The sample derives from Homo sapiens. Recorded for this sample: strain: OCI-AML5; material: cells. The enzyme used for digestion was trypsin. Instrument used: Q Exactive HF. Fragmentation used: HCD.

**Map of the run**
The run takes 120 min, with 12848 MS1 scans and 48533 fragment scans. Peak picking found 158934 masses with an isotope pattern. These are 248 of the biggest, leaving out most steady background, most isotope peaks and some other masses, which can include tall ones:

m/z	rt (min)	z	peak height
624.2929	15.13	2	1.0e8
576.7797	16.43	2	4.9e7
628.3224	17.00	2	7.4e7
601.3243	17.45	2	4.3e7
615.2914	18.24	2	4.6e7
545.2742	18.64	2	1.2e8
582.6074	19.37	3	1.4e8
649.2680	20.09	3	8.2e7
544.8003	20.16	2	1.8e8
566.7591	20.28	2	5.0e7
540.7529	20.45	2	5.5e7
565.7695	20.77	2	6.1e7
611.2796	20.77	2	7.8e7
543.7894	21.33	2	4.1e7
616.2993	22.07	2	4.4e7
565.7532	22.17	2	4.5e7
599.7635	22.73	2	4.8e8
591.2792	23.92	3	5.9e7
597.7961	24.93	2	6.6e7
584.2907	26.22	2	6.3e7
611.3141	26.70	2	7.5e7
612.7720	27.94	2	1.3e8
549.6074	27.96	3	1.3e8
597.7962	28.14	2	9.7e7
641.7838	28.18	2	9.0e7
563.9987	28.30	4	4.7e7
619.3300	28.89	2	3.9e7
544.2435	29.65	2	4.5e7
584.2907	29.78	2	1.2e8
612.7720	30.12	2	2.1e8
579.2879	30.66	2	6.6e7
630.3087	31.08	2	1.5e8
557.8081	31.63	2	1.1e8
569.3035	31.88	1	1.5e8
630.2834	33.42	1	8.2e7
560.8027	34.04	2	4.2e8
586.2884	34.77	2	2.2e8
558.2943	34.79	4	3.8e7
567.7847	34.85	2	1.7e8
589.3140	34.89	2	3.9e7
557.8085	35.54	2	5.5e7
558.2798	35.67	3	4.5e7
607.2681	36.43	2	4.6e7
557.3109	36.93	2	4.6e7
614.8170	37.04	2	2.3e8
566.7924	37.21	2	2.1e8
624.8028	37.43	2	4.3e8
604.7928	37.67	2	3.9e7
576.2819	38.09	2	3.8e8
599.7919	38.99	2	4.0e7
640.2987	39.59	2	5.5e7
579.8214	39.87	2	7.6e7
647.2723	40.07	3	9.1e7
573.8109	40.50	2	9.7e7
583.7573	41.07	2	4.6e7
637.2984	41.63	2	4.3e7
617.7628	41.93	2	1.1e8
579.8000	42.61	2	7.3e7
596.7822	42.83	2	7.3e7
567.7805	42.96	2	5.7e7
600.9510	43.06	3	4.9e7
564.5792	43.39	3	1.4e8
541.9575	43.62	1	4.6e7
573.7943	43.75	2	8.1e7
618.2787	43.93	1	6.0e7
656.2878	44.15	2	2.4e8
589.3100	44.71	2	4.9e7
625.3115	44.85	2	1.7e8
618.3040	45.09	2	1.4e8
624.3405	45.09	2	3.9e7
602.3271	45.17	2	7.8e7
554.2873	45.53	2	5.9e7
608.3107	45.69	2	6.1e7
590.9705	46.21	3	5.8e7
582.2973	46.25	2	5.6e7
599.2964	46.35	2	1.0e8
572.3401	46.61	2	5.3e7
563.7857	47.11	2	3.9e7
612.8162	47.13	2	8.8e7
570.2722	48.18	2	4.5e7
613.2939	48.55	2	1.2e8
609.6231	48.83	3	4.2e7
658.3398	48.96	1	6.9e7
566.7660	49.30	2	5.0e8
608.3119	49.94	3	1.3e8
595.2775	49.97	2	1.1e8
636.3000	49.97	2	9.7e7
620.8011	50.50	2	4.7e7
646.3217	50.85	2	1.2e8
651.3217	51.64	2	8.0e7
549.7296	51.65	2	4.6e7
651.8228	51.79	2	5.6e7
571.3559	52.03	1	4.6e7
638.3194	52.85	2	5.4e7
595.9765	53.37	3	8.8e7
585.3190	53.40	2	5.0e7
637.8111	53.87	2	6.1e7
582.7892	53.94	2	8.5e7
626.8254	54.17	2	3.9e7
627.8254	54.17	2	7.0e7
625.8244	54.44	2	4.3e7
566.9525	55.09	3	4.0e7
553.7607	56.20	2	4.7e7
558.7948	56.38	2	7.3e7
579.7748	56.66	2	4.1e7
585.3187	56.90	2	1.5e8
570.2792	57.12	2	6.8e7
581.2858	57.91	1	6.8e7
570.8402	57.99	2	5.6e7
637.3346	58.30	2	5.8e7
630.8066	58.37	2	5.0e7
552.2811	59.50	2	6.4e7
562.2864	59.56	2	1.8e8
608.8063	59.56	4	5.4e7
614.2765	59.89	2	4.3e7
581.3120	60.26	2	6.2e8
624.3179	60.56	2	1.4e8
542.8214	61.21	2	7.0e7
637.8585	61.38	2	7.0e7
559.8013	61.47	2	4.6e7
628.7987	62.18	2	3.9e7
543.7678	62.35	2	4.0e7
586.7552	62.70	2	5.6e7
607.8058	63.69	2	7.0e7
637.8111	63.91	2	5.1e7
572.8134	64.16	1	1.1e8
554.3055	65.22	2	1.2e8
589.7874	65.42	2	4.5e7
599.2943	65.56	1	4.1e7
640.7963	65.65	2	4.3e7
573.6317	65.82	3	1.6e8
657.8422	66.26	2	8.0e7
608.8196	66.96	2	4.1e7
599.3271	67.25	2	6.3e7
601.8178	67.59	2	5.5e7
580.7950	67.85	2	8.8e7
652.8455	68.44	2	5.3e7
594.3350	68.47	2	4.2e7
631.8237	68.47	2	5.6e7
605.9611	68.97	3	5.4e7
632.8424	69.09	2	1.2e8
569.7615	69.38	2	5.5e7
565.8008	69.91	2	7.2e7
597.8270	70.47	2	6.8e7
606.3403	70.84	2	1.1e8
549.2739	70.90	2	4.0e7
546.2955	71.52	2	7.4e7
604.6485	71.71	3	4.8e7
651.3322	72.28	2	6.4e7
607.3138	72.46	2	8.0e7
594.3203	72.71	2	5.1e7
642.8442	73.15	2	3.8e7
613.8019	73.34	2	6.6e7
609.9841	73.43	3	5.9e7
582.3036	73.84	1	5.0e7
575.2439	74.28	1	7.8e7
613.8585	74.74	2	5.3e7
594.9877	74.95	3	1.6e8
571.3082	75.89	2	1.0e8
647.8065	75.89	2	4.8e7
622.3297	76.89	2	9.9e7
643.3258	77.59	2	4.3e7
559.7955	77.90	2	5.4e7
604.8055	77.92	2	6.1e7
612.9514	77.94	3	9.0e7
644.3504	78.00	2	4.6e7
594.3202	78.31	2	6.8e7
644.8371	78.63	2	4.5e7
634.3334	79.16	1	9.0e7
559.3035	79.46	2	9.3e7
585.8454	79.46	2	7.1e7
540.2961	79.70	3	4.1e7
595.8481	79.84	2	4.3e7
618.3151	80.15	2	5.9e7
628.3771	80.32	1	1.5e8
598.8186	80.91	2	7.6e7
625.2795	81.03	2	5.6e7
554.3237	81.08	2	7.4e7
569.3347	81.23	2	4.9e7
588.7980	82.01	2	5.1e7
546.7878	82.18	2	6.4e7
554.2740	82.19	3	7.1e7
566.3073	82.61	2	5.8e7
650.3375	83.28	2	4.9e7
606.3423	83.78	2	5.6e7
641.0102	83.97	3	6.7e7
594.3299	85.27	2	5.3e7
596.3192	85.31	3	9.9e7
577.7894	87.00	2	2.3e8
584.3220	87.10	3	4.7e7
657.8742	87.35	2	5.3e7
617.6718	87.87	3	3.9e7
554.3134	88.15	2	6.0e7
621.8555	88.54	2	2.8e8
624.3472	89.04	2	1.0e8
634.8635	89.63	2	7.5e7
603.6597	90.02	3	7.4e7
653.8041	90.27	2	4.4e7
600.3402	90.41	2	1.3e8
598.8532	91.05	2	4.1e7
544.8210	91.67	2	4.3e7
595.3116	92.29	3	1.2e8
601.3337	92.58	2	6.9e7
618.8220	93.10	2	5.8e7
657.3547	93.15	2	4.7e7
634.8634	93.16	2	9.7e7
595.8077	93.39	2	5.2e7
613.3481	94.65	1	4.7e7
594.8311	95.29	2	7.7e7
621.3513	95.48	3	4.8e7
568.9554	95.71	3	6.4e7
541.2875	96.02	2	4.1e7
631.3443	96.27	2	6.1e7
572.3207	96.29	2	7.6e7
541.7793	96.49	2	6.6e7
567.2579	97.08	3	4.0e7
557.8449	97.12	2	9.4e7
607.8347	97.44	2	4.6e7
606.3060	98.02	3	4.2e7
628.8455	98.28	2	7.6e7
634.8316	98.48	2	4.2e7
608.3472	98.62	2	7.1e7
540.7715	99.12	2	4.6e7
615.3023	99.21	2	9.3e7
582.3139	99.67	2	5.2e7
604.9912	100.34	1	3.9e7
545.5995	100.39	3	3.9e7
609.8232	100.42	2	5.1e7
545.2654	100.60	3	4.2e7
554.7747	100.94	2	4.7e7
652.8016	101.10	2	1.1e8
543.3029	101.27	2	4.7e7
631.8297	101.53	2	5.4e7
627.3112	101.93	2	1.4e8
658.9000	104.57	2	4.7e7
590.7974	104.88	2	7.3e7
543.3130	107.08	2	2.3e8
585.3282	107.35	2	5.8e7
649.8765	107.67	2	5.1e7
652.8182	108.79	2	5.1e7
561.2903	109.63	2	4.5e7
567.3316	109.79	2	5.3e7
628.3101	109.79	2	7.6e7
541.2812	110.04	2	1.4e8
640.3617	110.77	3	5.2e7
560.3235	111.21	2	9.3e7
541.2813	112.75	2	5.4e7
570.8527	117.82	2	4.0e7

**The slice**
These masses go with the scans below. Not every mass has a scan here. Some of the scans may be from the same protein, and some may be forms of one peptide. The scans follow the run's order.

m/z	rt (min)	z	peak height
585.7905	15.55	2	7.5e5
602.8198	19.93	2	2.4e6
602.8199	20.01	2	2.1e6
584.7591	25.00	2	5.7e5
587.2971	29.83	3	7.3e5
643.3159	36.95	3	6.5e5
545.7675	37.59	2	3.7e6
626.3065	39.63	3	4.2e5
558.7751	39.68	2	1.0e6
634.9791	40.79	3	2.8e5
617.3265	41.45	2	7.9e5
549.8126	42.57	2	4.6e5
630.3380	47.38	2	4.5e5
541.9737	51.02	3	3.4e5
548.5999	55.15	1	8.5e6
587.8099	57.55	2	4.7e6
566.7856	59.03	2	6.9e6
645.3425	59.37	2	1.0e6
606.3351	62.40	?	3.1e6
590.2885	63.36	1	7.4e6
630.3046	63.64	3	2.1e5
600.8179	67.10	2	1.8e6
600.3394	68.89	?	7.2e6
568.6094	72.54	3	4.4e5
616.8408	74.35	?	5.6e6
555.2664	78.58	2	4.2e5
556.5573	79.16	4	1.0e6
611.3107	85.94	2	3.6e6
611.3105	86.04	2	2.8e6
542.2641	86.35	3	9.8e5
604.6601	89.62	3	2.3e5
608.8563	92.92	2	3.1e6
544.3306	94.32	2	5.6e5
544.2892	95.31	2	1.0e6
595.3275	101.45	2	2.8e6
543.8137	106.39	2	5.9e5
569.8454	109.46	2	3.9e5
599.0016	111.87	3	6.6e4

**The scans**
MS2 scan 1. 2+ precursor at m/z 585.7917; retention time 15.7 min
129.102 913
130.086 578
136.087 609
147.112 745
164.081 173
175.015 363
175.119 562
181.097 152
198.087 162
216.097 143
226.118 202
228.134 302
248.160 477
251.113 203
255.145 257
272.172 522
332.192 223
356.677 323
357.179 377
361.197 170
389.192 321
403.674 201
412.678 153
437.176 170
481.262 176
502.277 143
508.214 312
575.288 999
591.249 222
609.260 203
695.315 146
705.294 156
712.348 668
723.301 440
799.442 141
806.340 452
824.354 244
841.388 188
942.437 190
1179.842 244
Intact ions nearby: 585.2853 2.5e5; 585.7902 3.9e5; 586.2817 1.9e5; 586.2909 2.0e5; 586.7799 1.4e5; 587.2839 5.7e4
Peak assignments:
ion	m/z
y1	147.112
y2	248.160
b1	164.081
b2	251.113
b4	437.176
b5	508.214
b6	609.260
b7	723.301
b8	824.354
b8++	412.678
y1-H2O	129.102
y1-NH3	130.086
b6-H2O	591.249
b7-H2O	705.294
b8-H2O	806.340
b8-H2O++	403.674
a1	136.087
internal TN-H2O	198.087
internal TN	216.097
Proposed sequence: [+26.0157]-HSGEATNTVTK
Probability correct: 0.80
Not ruled out: something unlisted, 0.20
From: CCR4-NOT transcription complex subunit 1 (CNOT1, A5YKK6), if the peptide is right

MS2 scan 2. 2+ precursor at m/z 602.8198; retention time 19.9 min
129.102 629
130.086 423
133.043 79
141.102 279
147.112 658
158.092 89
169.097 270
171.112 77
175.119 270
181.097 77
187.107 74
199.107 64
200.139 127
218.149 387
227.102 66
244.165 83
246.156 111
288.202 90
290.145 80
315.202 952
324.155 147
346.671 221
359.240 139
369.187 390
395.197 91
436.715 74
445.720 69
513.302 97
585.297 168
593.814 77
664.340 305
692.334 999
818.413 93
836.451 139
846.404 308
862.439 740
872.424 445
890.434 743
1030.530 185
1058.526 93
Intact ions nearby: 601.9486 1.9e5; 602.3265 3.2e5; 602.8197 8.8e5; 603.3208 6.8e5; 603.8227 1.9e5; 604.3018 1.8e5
Peak assignments:
ion	m/z
y1	147.112
y2	218.149
y3	315.202
y5	513.302
y8	836.451
b3	369.187
b6	692.334
b6++	346.671
b7++	395.197
b8	890.434
b8++	445.720
b10	1058.526
y1-H2O	129.102
y1-NH3	130.086
y2-H2O	200.139
b8-H2O	872.424
b8-H2O++	436.715
a6	664.340
a8	862.439
a10	1030.530
p-H2O++	593.814
internal PA-CO	141.102
internal PA	169.097
internal PT-CO	171.112
internal PT-H2O	181.097
internal PT	199.107
internal PE	227.102
internal PPE	324.155
Proposed sequence: [+26.0157]-EGRPPEPTPAK
Probability correct: 0.80
Not ruled out: something unlisted, 0.20
From: Serine/arginine repetitive matrix protein 2 (SRRM2, Q9UQ35), if the peptide is right

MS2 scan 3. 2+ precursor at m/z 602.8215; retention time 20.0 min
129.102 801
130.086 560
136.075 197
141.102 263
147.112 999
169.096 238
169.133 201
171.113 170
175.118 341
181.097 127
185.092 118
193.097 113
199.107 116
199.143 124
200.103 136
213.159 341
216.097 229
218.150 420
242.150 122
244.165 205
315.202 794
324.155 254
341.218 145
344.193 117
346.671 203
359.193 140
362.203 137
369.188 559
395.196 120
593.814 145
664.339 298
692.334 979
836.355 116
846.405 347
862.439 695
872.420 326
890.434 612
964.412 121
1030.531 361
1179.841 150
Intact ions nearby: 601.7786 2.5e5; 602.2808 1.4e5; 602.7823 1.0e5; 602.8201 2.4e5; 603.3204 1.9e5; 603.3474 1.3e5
Peak assignments:
ion	m/z
y1	147.112
y2	218.150
y3	315.202
b3	369.188
b6	692.334
b6++	346.671
b7++	395.196
b8	890.434
y1-H2O	129.102
y1-NH3	130.086
b8-H2O	872.420
a2	185.092
a6	664.339
a8	862.439
p-H2O++	593.814
internal PA-CO	141.102
internal PA	169.096
internal PT-CO	171.113
internal PT-H2O	181.097
internal PT	199.107
internal PPE	324.155
Proposed sequence: [+26.0157]-EGRPPEPTPAK
Probability correct: 0.65
Not ruled out: something unlisted, 0.35
From: Serine/arginine repetitive matrix protein 2 (SRRM2, Q9UQ35), if the peptide is right

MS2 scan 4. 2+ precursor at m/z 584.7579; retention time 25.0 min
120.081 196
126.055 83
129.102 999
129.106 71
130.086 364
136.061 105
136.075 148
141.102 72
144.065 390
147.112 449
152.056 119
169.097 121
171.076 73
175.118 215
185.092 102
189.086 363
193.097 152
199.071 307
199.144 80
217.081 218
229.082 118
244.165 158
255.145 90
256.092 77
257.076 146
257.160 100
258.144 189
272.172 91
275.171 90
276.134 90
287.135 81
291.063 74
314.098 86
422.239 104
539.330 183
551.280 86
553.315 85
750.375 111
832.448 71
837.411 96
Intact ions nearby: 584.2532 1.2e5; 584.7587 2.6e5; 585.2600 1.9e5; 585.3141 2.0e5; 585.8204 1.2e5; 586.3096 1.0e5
Peak assignments:
ion	m/z
y1	147.112
y2	275.171
y3	422.239
y4	551.280
y6	750.375
y7	837.411
b2	217.081
y1-H2O	129.102
y1-NH3	130.086
y2-H2O	257.160
y2-NH3	258.144
b2-H2O	199.071
b3-H2O	314.098
a2	189.086
internal SAQ	287.135
imm F	120.081
Proposed sequence: DTDSAQEFQK
Probability correct: 0.99
From: Pyridine nucleotide-disulfide oxidoreductase domain-containing protein 1 (PYROXD1, Q8WU10)

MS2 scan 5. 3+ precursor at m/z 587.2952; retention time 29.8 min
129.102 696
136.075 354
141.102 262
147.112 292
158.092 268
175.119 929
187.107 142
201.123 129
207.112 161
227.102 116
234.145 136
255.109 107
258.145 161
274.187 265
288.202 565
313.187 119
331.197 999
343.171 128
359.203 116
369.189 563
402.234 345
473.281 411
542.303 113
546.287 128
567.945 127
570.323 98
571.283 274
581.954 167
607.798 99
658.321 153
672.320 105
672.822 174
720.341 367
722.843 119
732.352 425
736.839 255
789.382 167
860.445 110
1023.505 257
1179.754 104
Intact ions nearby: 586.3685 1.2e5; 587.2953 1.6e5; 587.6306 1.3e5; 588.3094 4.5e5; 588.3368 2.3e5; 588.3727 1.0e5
Peak assignments:
ion	m/z
y1	175.119
y2	288.202
y4	546.287
y6	732.352
y7	860.445
y8	1023.505
y13++	789.382
b3	369.189
b10++	607.798
b11++	672.320
b12++	736.839
y1-NH3	158.092
b6-NH3	720.341
internal GER	343.171
imm Y	136.075
Proposed sequence: [+26.0157]-RGERPDYKGEEELR
Probability correct: 0.35
Not ruled out: something unlisted, 0.65
From: Serine/arginine repetitive matrix protein 2 (SRRM2, Q9UQ35), if the peptide is right

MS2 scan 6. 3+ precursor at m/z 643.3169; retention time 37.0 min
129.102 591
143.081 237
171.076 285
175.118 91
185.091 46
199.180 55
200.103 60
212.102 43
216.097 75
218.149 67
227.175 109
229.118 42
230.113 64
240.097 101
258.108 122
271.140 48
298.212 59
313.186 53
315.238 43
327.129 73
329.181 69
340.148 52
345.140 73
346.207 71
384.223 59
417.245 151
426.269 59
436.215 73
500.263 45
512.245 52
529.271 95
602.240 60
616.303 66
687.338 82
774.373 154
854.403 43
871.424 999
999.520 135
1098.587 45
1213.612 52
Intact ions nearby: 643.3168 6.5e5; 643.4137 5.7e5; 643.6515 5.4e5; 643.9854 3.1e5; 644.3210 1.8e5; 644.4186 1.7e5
Peak assignments:
ion	m/z
y1	175.118
y4	529.271
y5	616.303
y6	687.338
y7	774.373
y8	871.424
y8++	436.215
y9	999.520
y9++	500.263
y10	1098.587
y11	1213.612
b2	171.076
b3	258.108
b4	345.140
b6	602.240
y4-NH3	512.245
y8-NH3	854.403
b3-H2O	240.097
b4-H2O	327.129
a2	143.081
a3	230.113
internal PS	185.091
internal SQ	216.097
internal LD	229.118
internal KPS	313.186
internal KPSA	384.223
Proposed sequence: [+26.0157]-SGSSQELDVKPSASPQER
Probability correct: 0.85
Not ruled out: something unlisted, 0.15
From: Serine/arginine repetitive matrix protein 2 (SRRM2, Q9UQ35)

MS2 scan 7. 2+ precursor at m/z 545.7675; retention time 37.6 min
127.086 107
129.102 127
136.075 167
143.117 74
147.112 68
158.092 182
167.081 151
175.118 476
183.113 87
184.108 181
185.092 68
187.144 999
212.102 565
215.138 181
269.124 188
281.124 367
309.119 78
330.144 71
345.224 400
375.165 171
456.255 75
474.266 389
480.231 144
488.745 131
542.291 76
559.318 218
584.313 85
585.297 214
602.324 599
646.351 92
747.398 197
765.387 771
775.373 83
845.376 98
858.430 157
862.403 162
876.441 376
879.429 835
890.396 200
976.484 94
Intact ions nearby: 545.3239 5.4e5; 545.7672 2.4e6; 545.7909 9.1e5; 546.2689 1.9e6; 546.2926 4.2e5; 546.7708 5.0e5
Peak assignments:
ion	m/z
y1	175.118
y3	345.224
y4	474.266
y5	602.324
y6	765.387
y7	879.429
y8	976.484
y8++	488.745
b3	212.102
y1-NH3	158.092
y4-H2O	456.255
y5-H2O	584.313
y5-NH3	585.297
y7-NH3	862.403
y8-NH3++	480.231
b4-NH3	309.119
a3	184.108
internal GPN	269.124
internal PNY	375.165
imm Y	136.075
Proposed sequence: GGPNYQEGLR
Probability correct: 0.99
From: ATP-citrate synthase (ACLY, P53396)

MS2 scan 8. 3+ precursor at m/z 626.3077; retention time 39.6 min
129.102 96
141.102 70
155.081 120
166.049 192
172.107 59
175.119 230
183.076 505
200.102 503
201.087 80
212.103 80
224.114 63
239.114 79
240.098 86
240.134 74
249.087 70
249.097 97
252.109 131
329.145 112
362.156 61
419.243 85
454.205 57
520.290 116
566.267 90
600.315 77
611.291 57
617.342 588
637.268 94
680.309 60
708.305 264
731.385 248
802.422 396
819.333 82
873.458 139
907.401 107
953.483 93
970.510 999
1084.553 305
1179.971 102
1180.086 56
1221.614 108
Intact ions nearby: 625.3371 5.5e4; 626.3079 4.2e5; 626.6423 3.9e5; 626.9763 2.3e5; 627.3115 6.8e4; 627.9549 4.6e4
Peak assignments:
ion	m/z
y1	175.119
y3	419.243
y4	520.290
y5	617.342
y6	731.385
y7	802.422
y8	873.458
y9	970.510
y10	1084.553
y11	1221.614
b2	200.102
b8	907.401
b8++	454.205
y5-NH3	600.315
y9-NH3	953.483
b2-NH3	183.076
a2	172.107
internal AE	201.087
internal NP	212.103
internal HN-CO	224.114
internal PAA	240.134
internal HN	252.109
internal QAE	329.145
Proposed sequence: AQAEQQHNPAANPTMIR
Probability correct: 0.99
From: CCR4-NOT transcription complex subunit 1 (CNOT1, A5YKK6)

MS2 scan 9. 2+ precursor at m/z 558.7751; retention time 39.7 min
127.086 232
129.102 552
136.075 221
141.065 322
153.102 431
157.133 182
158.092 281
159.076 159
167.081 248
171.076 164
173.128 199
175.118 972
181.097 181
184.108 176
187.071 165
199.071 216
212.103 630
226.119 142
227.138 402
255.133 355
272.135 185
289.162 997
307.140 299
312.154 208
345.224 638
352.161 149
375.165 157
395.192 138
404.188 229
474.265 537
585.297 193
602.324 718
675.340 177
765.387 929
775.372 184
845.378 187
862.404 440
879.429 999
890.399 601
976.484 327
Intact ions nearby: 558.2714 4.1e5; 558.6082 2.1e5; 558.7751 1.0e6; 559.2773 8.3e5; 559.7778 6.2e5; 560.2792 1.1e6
Relative to scan 7, the neutral mass is about 26.02 Da heavier. Recurring here: scan 7's y1, y3, y4, y5, y6, y7 and y8.
Peak assignments:
ion	m/z
y1	175.118
y3	345.224
y4	474.265
y5	602.324
y6	765.387
y7	879.429
y8	976.484
b2	141.065
b4	352.161
y1-NH3	158.092
y5-NH3	585.297
y7-NH3	862.404
internal EG-CO	159.076
internal PN-CO	184.108
internal EG	187.071
internal PN	212.103
internal PNY	375.165
imm Y	136.075
Proposed sequence: [+26.0157]-GGPNYQEGLR
Probability correct: 0.90
From: ATP-citrate synthase (ACLY, P53396)

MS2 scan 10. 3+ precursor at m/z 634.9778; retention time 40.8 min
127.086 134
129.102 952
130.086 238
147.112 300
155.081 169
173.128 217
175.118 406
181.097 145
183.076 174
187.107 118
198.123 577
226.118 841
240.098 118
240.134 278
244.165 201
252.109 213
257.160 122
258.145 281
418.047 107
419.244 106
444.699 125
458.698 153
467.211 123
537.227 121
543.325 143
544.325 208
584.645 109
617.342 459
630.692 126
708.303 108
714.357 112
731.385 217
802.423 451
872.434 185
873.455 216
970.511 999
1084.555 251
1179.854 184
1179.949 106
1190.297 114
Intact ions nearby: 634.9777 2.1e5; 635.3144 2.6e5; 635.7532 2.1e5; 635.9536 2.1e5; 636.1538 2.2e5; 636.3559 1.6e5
Relative to scan 8, this peptide measures about 26.01 Da heavier. Shared peaks include scan 8's y1, y3, y5, y6, y7, y8, y9 and y10. Shifted by that mass, divided by the ion's charge: that scan's b2 to 226.118, b8++ to 467.211.
Peak assignments:
ion	m/z
y1	175.118
y3	419.244
y5	617.342
y6	731.385
y7	802.423
y8	873.455
y9	970.511
y10	1084.555
b2	226.118
b8++	467.211
y6-NH3	714.357
b5-NH3	537.227
b8-NH3++	458.698
a2	198.123
internal PAA	240.134
internal HN	252.109
Proposed sequence: [+26.0157]-AQAEQQHNPAANPTMIR
Probability correct: 0.85
Not ruled out: something unlisted, 0.15
From: CCR4-NOT transcription complex subunit 1 (CNOT1, A5YKK6)

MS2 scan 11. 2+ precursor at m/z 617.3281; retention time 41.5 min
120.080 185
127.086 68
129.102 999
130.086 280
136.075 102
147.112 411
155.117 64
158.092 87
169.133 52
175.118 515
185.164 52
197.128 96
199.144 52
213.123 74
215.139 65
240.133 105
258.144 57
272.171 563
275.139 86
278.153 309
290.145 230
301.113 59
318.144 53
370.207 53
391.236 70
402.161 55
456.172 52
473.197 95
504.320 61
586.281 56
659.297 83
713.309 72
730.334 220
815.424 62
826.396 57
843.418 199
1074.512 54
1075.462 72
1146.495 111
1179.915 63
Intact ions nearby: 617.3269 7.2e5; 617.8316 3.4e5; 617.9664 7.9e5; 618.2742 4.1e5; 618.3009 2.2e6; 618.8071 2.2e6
Peak assignments:
ion	m/z
y1	147.112
y2	278.153
y3	391.236
y4	504.320
b2	258.144
b6	659.297
b7	730.334
b8	843.418
y1-H2O	129.102
y1-NH3	130.086
b2-H2O	240.133
b7-NH3	713.309
b8-NH3	826.396
a8	815.424
internal DNA	301.113
internal NAAI	370.207
internal TDNA	402.161
Proposed sequence: KETDNAAIIMK
Probability correct: 0.99
From: Glia maturation factor gamma (GMFG, O60234)

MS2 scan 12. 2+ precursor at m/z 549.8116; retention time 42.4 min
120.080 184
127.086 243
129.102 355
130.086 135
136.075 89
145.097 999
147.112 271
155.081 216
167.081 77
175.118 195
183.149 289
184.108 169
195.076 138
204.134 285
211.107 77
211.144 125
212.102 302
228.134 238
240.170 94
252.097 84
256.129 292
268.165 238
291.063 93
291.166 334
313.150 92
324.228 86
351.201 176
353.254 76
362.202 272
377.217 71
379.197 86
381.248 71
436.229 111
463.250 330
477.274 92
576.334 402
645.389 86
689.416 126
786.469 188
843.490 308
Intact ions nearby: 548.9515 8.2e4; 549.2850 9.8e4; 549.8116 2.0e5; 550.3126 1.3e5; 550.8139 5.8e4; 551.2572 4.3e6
Peak assignments:
ion	m/z
y1	147.112
y2	204.134
y3	291.166
y4	362.202
y5	463.250
y6	576.334
y7	689.416
y8	786.469
y9	843.490
b2	256.129
b3	313.150
y1-H2O	129.102
y1-NH3	130.086
y10-H2O++	477.274
a2	228.134
internal GP-CO	127.086
internal GP	155.081
internal PI-CO	183.149
internal PI	211.144
internal GPI	268.165
internal PIL	324.228
internal GPIL	381.248
Proposed sequence: [+26.0157]-TQGPILTASGK
Probability correct: 0.90
From: Spermatid perinuclear RNA-binding protein (STRBP, Q96SI9)

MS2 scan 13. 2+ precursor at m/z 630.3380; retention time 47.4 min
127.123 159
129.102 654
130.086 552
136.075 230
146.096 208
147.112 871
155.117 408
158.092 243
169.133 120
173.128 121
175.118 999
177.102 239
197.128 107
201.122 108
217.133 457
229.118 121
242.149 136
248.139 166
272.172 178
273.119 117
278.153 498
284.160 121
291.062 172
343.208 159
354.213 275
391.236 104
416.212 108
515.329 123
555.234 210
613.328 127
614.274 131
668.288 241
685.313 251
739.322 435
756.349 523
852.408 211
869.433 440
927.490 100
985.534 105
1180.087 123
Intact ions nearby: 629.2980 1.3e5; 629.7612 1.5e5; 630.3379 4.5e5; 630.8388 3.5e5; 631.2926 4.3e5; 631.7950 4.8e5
Compared with scan 11, this peptide measures about 26.02 Da heavier. The peaks in common include that scan's y1, y2 and y3. Shifted by that mass: that scan's b2 to 284.160, b6 to 685.313, b7 to 756.349, b8 to 869.433.
Peak assignments:
ion	m/z
y1	147.112
y2	278.153
y3	391.236
b1	155.117
b2	284.160
b5	614.274
b6	685.313
b7	756.349
b8	869.433
y1-H2O	129.102
y1-NH3	130.086
b6-NH3	668.288
b7-NH3	739.322
b8-NH3	852.408
a1	127.123
Proposed sequence: [+26.0157]-KETDNAAIIMK
Probability correct: 0.75
Not ruled out: something unlisted, 0.25
From: Glia maturation factor gamma (GMFG, O60234), if the peptide is right

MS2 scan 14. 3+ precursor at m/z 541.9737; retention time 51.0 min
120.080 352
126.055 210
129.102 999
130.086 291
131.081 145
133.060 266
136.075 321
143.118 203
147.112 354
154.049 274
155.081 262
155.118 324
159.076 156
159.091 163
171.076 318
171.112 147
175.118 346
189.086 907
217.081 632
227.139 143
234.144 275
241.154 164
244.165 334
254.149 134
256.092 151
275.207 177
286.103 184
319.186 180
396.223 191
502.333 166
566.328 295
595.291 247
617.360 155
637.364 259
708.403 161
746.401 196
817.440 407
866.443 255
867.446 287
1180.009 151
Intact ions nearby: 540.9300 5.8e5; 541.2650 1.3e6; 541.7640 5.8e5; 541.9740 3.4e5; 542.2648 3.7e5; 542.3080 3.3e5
Peak assignments:
ion	m/z
y1	147.112
y2	275.207
y5	502.333
y6	617.360
y7	746.401
y8	817.440
b1	155.118
b4	396.223
b6	566.328
b7	637.364
b7++	319.186
b8	708.403
y1-H2O	129.102
y1-NH3	130.086
internal PGV	254.149
Proposed sequence: [+26.0157]-KSPGVAAAVAEDGGLKK
Probability correct: 0.85
Not ruled out: something unlisted, 0.15
From: DCN1-like protein 5 (DCUN1D5, Q9BTE7)

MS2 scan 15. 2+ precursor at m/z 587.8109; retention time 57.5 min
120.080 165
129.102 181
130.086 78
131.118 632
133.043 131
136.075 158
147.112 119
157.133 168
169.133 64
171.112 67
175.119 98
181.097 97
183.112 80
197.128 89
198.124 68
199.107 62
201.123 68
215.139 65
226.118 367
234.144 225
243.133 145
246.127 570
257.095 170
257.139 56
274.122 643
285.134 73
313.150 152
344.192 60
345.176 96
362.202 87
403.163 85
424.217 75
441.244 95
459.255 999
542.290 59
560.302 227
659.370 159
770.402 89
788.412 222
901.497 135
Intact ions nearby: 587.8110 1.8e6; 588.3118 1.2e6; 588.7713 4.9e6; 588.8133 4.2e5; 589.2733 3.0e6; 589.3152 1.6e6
Peak assignments:
ion	m/z
y1	147.112
y2	234.144
y3	362.202
y4	459.255
y5	560.302
y6	659.370
y7	788.412
y8	901.497
b2	274.122
y1-H2O	129.102
y1-NH3	130.086
y3-H2O	344.192
y3-NH3	345.176
y4-H2O	441.244
y5-H2O	542.290
y7-H2O	770.402
a2	246.127
internal TP-CO	171.112
internal TP-H2O	181.097
internal VT-H2O	183.112
internal PQ-CO	198.124
internal TP	199.107
internal VT	201.123
internal IE-CO	215.139
internal PQ	226.118
internal IE	243.133
internal PQS	313.150
internal C[+57.0215]IE	403.163
imm C(cam)	133.043
Proposed sequence: LC[+57.0215]IEVTPQSK
Probability correct: 0.99
From: ATP-binding cassette sub-family E member 1 (ABCE1, P61221)

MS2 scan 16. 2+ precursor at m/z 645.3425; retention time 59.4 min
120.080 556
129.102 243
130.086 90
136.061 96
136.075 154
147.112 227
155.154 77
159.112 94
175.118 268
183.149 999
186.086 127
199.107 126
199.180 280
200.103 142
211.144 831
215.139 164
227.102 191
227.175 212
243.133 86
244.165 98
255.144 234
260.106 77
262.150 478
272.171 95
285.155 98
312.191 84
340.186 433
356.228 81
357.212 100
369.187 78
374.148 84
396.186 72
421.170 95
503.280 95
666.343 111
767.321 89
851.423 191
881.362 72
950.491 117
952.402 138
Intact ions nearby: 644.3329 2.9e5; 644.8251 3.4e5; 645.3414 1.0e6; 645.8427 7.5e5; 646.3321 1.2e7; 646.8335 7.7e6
Peak assignments:
ion	m/z
y1	147.112
y4	503.280
y5	666.343
y7	851.423
y8	950.491
b2	211.144
b3	340.186
y1-H2O	129.102
y1-NH3	130.086
y3-H2O	356.228
y3-NH3	357.212
a2	183.149
a3	312.191
internal GQ	186.086
internal VGQ	285.155
internal QYE	421.170
imm Y	136.075
Proposed sequence: [+26.0157]-LAEVGQYEQVK
Probability correct: 0.85
Not ruled out: something unlisted, 0.15
From: CCR4-NOT transcription complex subunit 1 (CNOT1, A5YKK6)

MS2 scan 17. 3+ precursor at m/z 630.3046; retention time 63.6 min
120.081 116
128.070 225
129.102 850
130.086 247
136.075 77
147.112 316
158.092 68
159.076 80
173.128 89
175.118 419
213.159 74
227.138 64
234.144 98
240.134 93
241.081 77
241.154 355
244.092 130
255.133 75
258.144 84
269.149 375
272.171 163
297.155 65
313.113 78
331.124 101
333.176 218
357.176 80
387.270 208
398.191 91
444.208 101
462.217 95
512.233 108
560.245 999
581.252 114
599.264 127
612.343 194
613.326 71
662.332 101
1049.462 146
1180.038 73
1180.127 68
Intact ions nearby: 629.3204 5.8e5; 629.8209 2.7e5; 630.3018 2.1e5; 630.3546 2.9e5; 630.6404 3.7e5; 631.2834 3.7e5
Peak assignments:
ion	m/z
y1	147.112
y3	333.176
y4	462.217
y6	662.332
y9	1049.462
b2	269.149
b3	398.191
b4	512.233
b5	599.264
y1-H2O	129.102
y1-NH3	130.086
y2-H2O	258.144
y4-H2O	444.208
b5-H2O	581.252
a2	241.154
internal ENS-H2O	313.113
internal ENS	331.124
Proposed sequence: [+26.0157]-IEENSLKEEESIEGEK
Probability correct: 0.90
From: Chromodomain-helicase-DNA-binding protein 4 (CHD4, Q14839)

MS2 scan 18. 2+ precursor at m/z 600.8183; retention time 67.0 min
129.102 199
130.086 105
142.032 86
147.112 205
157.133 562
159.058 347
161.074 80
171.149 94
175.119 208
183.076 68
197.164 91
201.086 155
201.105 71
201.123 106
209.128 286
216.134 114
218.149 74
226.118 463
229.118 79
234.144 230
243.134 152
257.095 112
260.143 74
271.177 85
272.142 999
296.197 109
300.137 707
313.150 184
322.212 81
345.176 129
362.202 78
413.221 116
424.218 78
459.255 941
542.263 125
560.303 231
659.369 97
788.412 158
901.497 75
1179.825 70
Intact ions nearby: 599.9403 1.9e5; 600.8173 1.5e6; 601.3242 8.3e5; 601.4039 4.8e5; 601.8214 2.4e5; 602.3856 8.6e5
Relative to scan 15, the neutral mass is about 26.01 Da heavier. The peaks in common include that scan's y1, y2, y3, y4, y5, y6, y7 and y8. Moved by the same mass: that scan's b2 to 300.137.
Peak assignments:
ion	m/z
y1	147.112
y2	234.144
y3	362.202
y4	459.255
y5	560.303
y6	659.369
y7	788.412
y8	901.497
b2	300.137
b3	413.221
b4	542.263
y1-H2O	129.102
y1-NH3	130.086
y2-H2O	216.134
y3-NH3	345.176
a2	272.142
internal VT	201.123
internal PQ	226.118
internal EV	229.118
internal IE	243.134
internal PQS	313.150
Proposed sequence: [+26.0157]-LC[+57.0215]IEVTPQSK
Probability correct: 0.90
From: ATP-binding cassette sub-family E member 1 (ABCE1, P61221)

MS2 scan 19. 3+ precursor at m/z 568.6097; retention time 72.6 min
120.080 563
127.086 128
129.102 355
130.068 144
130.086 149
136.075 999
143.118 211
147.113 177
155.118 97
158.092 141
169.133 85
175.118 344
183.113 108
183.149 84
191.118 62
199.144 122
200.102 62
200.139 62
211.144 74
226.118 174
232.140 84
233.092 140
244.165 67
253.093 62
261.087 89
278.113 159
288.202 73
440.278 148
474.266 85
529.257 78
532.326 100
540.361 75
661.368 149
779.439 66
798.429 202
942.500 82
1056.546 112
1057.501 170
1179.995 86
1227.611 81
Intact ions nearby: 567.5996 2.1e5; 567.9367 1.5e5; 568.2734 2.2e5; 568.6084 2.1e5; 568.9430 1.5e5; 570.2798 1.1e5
Peak assignments:
ion	m/z
y1	175.118
y2	288.202
y4	532.326
y5	661.368
y6	798.429
y9	1057.501
y9++	529.257
y11	1227.611
b2	278.113
y1-NH3	158.092
b2-NH3	261.087
internal AQ	200.102
internal DH	253.093
imm Y	136.075
Proposed sequence: YNAQGLGSDHELMLR
Probability correct: 0.99
From: Pyridine nucleotide-disulfide oxidoreductase domain-containing protein 1 (PYROXD1, Q8WU10)

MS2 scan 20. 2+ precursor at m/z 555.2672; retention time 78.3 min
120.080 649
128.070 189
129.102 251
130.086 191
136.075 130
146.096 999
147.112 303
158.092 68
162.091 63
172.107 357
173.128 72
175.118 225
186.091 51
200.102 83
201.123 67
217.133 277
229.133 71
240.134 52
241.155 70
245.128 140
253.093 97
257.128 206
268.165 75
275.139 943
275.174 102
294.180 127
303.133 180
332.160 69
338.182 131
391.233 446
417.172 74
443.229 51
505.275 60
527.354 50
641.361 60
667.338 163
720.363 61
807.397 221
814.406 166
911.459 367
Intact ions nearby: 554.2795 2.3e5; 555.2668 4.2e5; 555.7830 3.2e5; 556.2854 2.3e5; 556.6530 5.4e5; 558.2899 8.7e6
Peak assignments:
ion	m/z
y1	147.112
y2	294.180
y3	391.233
y4	505.275
y6	720.363
y7	807.397
b2	303.133
y1-H2O	129.102
y1-NH3	130.086
a1	128.070
a2	275.139
internal PF-CO	217.133
internal PF	245.128
internal STNN	417.172
imm F	120.080
Proposed sequence: [+26.0157]-EFSTNNPFK
Probability correct: 0.85
Not ruled out: something unlisted, 0.15
From: Chromodomain-helicase-DNA-binding protein 4 (CHD4, Q14839)

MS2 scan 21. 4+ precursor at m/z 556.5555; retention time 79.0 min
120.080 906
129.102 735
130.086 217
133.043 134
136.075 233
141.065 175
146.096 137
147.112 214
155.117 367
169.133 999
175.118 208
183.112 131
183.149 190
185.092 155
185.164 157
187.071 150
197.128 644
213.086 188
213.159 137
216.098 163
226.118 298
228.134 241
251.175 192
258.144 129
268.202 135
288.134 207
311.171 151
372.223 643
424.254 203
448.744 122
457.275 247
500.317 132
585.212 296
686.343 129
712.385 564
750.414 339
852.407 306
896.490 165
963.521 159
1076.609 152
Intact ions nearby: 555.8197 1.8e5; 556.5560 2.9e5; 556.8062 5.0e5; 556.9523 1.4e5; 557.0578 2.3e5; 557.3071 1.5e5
Peak assignments:
ion	m/z
y1	147.112
y3	372.223
y4	500.317
y6	750.414
y8	963.521
y9	1076.609
b2	268.202
b8	852.407
y1-H2O	129.102
y1-NH3	130.086
y2-NH3	258.144
b2-NH3	251.175
internal PVLN	424.254
internal PDEGGE	585.212
imm Y	136.075
Proposed sequence: [+26.0157]-LKPDEGGEVPVLNVSYKPQK
Probability correct: 0.35
Not ruled out: something unlisted, 0.65
From: ATP-binding cassette sub-family E member 1 (ABCE1, P61221), if the peptide is right

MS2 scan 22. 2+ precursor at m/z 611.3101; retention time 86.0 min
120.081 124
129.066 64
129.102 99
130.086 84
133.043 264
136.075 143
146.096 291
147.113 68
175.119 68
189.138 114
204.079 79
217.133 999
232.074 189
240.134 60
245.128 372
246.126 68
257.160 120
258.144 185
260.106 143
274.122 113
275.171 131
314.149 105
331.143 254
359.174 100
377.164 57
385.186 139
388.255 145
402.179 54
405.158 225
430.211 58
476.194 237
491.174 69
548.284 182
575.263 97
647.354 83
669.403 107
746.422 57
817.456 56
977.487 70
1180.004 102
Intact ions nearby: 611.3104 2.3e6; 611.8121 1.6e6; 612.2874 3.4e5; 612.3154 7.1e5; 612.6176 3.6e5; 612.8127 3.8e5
Peak assignments:
ion	m/z
y1	147.113
y2	275.171
y3	388.255
y4	548.284
y5	647.354
y6	746.422
y7	817.456
y8	977.487
b2	245.128
b3	405.158
b4	476.194
b5	575.263
y1-H2O	129.102
y1-NH3	130.086
y2-H2O	257.160
y2-NH3	258.144
a1	146.096
a2	217.133
a3	377.164
internal AC[+57.0215]-CO	204.079
internal AC[+57.0215]	232.074
internal C[+57.0215]I-CO	246.126
internal VC[+57.0215]	260.106
internal C[+57.0215]I	274.122
internal C[+57.0215]AV	331.143
internal VVC[+57.0215]	359.174
internal C[+57.0215]IQ	402.179
internal C[+57.0215]AVV	430.211
imm F	120.081
imm C(cam)	133.043
Proposed sequence: [+26.0157]-FAC[+57.0215]AVVC[+57.0215]IQK
Probability correct: 0.90
From: ATP-binding cassette sub-family E member 1 (ABCE1, P61221)

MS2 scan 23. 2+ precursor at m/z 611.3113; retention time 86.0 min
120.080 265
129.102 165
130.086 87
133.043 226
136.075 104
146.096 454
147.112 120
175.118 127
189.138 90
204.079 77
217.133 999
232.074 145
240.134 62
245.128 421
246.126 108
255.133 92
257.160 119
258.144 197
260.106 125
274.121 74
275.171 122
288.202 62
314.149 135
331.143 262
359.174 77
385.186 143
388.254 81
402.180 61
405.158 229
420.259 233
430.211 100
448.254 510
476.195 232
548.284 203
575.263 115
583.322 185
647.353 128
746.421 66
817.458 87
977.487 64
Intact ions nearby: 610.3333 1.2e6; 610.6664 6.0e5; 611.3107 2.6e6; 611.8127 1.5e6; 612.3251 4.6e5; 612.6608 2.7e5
Same precursor as scan 22 and at about the same time. The peaks in common include that scan's y1, y2, y3, y4, y5, y6, y7 and y8.
Peak assignments:
ion	m/z
y1	147.112
y2	275.171
y3	388.254
y4	548.284
y5	647.353
y6	746.421
y7	817.458
y8	977.487
b2	245.128
b3	405.158
b4	476.195
b5	575.263
y1-H2O	129.102
y1-NH3	130.086
y2-H2O	257.160
y2-NH3	258.144
a1	146.096
a2	217.133
internal AC[+57.0215]-CO	204.079
internal AC[+57.0215]	232.074
internal C[+57.0215]I-CO	246.126
internal VC[+57.0215]	260.106
internal C[+57.0215]I	274.121
internal C[+57.0215]AV	331.143
internal VVC[+57.0215]	359.174
internal C[+57.0215]IQ	402.180
internal C[+57.0215]AVV	430.211
imm F	120.080
imm C(cam)	133.043
Proposed sequence: [+26.0157]-FAC[+57.0215]AVVC[+57.0215]IQK
Probability correct: 0.90
From: ATP-binding cassette sub-family E member 1 (ABCE1, P61221)

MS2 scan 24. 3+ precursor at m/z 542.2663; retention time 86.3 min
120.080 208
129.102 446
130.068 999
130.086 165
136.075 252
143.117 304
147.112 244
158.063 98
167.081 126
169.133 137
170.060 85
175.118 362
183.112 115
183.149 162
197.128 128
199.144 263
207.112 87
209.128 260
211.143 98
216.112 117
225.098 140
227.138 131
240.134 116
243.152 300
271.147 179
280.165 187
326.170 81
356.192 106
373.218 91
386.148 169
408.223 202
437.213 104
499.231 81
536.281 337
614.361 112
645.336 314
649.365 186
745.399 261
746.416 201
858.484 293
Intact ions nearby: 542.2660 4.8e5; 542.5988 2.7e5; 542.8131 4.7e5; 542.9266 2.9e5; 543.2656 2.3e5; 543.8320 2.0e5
Peak assignments:
ion	m/z
y1	147.112
y5	645.336
b1	158.063
b2	271.147
y1-H2O	129.102
y1-NH3	130.086
a1	130.068
a2	243.152
internal PC[+57.0215]Q	386.148
internal PC[+57.0215]QL	499.231
Proposed sequence: [+26.0157]-MLLDSEQHPC[+57.0215]QLK
Probability correct: 0.40
Not ruled out: something unlisted, 0.60
From: Pyrroline-5-carboxylate reductase 2 (PYCR2, Q96C36), if the peptide is right

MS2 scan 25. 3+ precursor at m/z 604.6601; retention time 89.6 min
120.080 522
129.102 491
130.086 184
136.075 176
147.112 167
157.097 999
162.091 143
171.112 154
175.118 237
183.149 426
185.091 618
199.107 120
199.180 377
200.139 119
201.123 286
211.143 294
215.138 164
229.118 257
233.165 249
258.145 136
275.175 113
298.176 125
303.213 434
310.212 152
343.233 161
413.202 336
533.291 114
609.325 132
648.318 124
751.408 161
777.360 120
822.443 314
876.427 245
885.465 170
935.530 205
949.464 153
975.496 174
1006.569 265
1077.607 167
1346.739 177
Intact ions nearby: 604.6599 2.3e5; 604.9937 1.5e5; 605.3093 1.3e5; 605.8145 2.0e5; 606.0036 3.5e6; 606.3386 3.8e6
Peak assignments:
ion	m/z
y1	147.112
y4	533.291
y5	648.318
y6	777.360
y7	876.427
y8	975.496
b2	185.091
b3	298.176
b4	413.202
y1-H2O	129.102
y1-NH3	130.086
y2-H2O	258.145
b6-H2O	609.325
a2	157.097
internal PIV	310.212
Proposed sequence: [+26.0157]-SAIDLTPIVVEDKEEK
Probability correct: 0.85
Not ruled out: something unlisted, 0.15
From: Chromodomain-helicase-DNA-binding protein 4 (CHD4, Q14839)

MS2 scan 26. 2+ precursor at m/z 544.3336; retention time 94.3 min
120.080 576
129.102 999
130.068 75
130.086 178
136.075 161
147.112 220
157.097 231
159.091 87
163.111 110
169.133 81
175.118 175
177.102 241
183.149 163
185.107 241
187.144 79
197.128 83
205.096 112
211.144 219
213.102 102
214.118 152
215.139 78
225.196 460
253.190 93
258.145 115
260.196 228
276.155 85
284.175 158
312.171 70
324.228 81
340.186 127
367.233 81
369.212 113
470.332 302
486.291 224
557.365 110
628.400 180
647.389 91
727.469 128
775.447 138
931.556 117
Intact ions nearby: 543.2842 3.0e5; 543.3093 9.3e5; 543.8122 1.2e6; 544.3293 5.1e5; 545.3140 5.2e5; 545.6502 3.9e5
Peak assignments:
ion	m/z
y1	147.112
y2	260.196
y4	470.332
y5	557.365
y6	628.400
y7	727.469
y9	931.556
b2	157.097
b3	214.118
y1-NH3	130.086
a2	129.102
internal GF-CO	177.102
internal PL-CO	183.149
internal GF	205.096
internal PL	211.144
internal VAS	258.145
internal PLL	324.228
internal ASPL	369.212
imm F	120.080
Proposed sequence: GVGFVASPLLK
Probability correct: 0.90
From: Arylsulfatase B (ARSB, P15848)

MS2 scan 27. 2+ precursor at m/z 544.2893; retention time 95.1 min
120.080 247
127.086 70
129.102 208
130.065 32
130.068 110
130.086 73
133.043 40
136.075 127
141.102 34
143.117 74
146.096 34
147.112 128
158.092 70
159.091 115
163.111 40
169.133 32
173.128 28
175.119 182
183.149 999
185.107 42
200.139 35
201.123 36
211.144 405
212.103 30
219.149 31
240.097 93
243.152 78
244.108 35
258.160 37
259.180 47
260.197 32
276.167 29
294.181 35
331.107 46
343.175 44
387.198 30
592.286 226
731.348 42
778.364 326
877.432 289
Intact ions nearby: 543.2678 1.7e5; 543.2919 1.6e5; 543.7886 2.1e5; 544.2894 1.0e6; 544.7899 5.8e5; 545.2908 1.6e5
Peak assignments:
ion	m/z
y1	175.119
y2	276.167
y5	592.286
y6	778.364
y7	877.432
b2	211.144
y1-NH3	158.092
y3-NH3	387.198
a2	183.149
internal WG	244.108
internal VWG	343.175
imm W	159.091
Proposed sequence: [+26.0157]-AIVWGMQTR
Probability correct: 0.80
Not ruled out: something unlisted, 0.20
From: ATP-citrate synthase (ACLY, P53396), if the peptide is right

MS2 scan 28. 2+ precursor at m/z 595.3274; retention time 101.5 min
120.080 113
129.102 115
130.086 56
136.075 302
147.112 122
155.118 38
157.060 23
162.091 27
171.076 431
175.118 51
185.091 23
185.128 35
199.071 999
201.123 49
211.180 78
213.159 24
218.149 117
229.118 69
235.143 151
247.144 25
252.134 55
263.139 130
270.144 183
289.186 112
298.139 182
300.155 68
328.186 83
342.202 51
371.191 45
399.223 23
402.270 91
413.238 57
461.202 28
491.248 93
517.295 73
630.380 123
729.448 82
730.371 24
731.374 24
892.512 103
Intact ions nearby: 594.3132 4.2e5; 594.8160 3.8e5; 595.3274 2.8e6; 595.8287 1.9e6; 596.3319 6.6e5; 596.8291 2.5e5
Peak assignments:
ion	m/z
y1	147.112
y2	218.149
y3	289.186
y4	402.270
y5	517.295
y6	630.380
y7	729.448
y8	892.512
b2	199.071
b3	298.139
b4	461.202
y1-H2O	129.102
y1-NH3	130.086
y2-NH3	201.123
a2	171.076
a3	270.144
internal LA	185.128
internal VL	213.159
internal LD	229.118
internal VY-CO	235.143
internal VY	263.139
internal DLA	300.155
internal VLD	328.186
internal LDL	342.202
internal DLAA	371.191
internal LDLA	413.238
internal YVLD	491.248
imm Y	136.075
Proposed sequence: [+26.0157]-DGVYVLDLAAK
Probability correct: 0.85
Not ruled out: something unlisted, 0.15
From: ATP-citrate synthase (ACLY, P53396)

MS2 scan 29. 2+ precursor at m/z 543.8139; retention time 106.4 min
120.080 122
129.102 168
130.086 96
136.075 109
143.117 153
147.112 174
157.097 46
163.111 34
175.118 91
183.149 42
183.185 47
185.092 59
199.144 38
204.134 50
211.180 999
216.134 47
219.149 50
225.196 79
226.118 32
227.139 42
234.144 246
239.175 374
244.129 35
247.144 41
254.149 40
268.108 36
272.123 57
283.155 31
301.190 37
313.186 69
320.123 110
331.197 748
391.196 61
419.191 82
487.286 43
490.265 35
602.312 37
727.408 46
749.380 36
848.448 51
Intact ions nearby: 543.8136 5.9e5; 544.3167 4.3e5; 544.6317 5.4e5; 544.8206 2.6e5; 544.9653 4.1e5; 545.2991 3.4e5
Peak assignments:
ion	m/z
y1	147.112
y2	234.144
y3	331.197
y5	487.286
y6	602.312
y7	749.380
y8	848.448
b2	239.175
y1-H2O	129.102
y1-NH3	130.086
y2-H2O	216.134
y3-H2O	313.186
a2	211.180
internal GV	157.097
internal PS	185.092
internal VF-CO	219.149
internal VF	247.144
internal GVP	254.149
internal DGV	272.123
internal FDG	320.123
internal VFDG	419.191
imm F	120.080
Proposed sequence: [+26.0157]-VIVFDGVPSK
Probability correct: 0.85
Not ruled out: something unlisted, 0.15
From: ATP-binding cassette sub-family E member 1 (ABCE1, P61221)

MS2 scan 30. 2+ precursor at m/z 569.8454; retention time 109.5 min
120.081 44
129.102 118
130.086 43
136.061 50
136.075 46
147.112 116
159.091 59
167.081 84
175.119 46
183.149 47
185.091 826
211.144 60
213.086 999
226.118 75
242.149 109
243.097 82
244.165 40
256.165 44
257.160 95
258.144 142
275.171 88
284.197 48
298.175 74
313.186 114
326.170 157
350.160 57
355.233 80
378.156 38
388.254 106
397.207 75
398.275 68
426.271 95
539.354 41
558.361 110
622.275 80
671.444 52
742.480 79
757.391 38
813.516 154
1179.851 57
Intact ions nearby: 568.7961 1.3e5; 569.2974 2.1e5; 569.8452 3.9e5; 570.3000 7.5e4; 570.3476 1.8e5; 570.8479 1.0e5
Peak assignments:
ion	m/z
y1	147.112
y2	275.171
y3	388.254
y5	558.361
y6	671.444
y7	742.480
y8	813.516
b2	213.086
b3	326.170
b4	397.207
y1-H2O	129.102
y1-NH3	130.086
y2-H2O	257.160
y2-NH3	258.144
a2	185.091
a3	298.175
internal LQ	242.149
internal AIA	256.165
internal LGL	284.197
internal AALG	313.186
internal LLQ	355.233
Proposed sequence: [+26.0157]-DAIAALGLLQK
Probability correct: 0.85
Not ruled out: something unlisted, 0.15
From: CCR4-NOT transcription complex subunit 1 (CNOT1, A5YKK6)

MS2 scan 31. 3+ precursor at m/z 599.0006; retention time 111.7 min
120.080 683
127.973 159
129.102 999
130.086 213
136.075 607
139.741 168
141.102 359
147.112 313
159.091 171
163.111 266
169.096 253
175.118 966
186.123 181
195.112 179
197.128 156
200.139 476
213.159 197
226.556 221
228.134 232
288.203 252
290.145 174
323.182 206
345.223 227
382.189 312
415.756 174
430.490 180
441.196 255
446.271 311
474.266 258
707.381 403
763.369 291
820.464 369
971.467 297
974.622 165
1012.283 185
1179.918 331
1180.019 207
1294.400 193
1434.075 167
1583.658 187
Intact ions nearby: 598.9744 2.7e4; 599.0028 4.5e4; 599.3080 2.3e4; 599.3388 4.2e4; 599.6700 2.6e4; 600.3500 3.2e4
Peak assignments:
ion	m/z
y1	175.118
y2	288.203
y4	446.271
y6	707.381
y7	820.464
b2	323.182
b6	763.369
b6++	382.189
internal PEVD	441.196
imm F	120.080
Proposed sequence: KH[+57.0215]PEVDVLINFASLR
Probability correct: 0.55
Not ruled out: [+57.0215]-KHPEVDVLINFASLR, 0.30; something unlisted, 0.15
The doubt is over which residue is modified.
From: ATP-citrate synthase (ACLY, P53396)

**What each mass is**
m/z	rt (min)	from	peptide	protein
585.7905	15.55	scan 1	[+26.0157]-HSGEATNTVTK (uncertain)	CNOT1, if the peptide is right
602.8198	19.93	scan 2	[+26.0157]-EGRPPEPTPAK (uncertain)	SRRM2, if the peptide is right
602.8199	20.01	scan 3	[+26.0157]-EGRPPEPTPAK (uncertain)	SRRM2, if the peptide is right
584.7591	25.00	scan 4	DTDSAQEFQK	PYROXD1
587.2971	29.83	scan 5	[+26.0157]-RGERPDYKGEEELR (only a guess)	SRRM2, if the peptide is right
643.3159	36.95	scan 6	[+26.0157]-SGSSQELDVKPSASPQER	SRRM2
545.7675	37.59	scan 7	GGPNYQEGLR	ACLY
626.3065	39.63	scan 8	AQAEQQHNPAANPTMIR	CNOT1
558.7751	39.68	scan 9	[+26.0157]-GGPNYQEGLR	ACLY
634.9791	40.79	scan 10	[+26.0157]-AQAEQQHNPAANPTMIR	CNOT1
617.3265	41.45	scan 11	KETDNAAIIMK	GMFG
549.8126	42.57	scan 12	[+26.0157]-TQGPILTASGK	STRBP
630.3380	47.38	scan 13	[+26.0157]-KETDNAAIIMK (uncertain)	GMFG, if the peptide is right
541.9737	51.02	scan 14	[+26.0157]-KSPGVAAAVAEDGGLKK	DCUN1D5
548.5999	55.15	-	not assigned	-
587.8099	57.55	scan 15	LC[+57.0215]IEVTPQSK	ABCE1
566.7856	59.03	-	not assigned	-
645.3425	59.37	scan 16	[+26.0157]-LAEVGQYEQVK	CNOT1
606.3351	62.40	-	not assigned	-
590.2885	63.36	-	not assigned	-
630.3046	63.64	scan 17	[+26.0157]-IEENSLKEEESIEGEK	CHD4
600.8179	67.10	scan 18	[+26.0157]-LC[+57.0215]IEVTPQSK	ABCE1
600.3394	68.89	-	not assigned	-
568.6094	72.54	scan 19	YNAQGLGSDHELMLR	PYROXD1
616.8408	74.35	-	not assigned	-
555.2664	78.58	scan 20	[+26.0157]-EFSTNNPFK	CHD4
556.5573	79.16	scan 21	[+26.0157]-LKPDEGGEVPVLNVSYKPQK (only a guess)	ABCE1, if the peptide is right
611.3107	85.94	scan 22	[+26.0157]-FAC[+57.0215]AVVC[+57.0215]IQK	ABCE1
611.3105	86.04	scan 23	[+26.0157]-FAC[+57.0215]AVVC[+57.0215]IQK	ABCE1
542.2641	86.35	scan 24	[+26.0157]-MLLDSEQHPC[+57.0215]QLK (only a guess)	PYCR2, if the peptide is right
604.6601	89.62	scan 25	[+26.0157]-SAIDLTPIVVEDKEEK	CHD4
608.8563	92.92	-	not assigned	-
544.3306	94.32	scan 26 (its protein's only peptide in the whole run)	GVGFVASPLLK	ARSB (rests on one peptide)
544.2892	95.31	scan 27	[+26.0157]-AIVWGMQTR (uncertain)	ACLY, if the peptide is right
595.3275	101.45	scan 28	[+26.0157]-DGVYVLDLAAK	ACLY
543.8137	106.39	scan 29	[+26.0157]-VIVFDGVPSK	ABCE1
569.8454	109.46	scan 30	[+26.0157]-DAIAALGLLQK	CNOT1
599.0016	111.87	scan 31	KH[+57.0215]PEVDVLINFASLR (site uncertain)	ACLY

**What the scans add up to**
- Scans 4 and 19: 2 peptides of Pyridine nucleotide-disulfide oxidoreductase domain-containing protein 1 (PYROXD1, Q8WU10). These scans cover residues 133-142 and 425-439 of its 500 residues.
- Scans 7, 9, 28 and 31: 3 peptides of ATP-citrate synthase (ACLY, P53396). These scans cover residues 210-220, 380-389 and 562-576 of its 1101 residues. Scan 27 may belong here too.
- Scans 8, 10, 16 and 30: 3 peptides of CCR4-NOT transcription complex subunit 1 (CNOT1, A5YKK6). These scans cover residues 460-470, 1654-1664 and 1913-1929 of its 2376 residues. Scan 1 may belong here too.
- Scans 15, 18, 22, 23 and 29: 3 peptides of ATP-binding cassette sub-family E member 1 (ABCE1, P61221). These scans cover residues 37-46, 225-234 and 532-541 of its 599 residues. Scan 21 may belong here too.
- Scans 17, 20 and 25: 3 peptides of Chromodomain-helicase-DNA-binding protein 4 (CHD4, Q14839). These scans cover residues 211-219, 1566-1581 and 1648-1663 of its 1912 residues.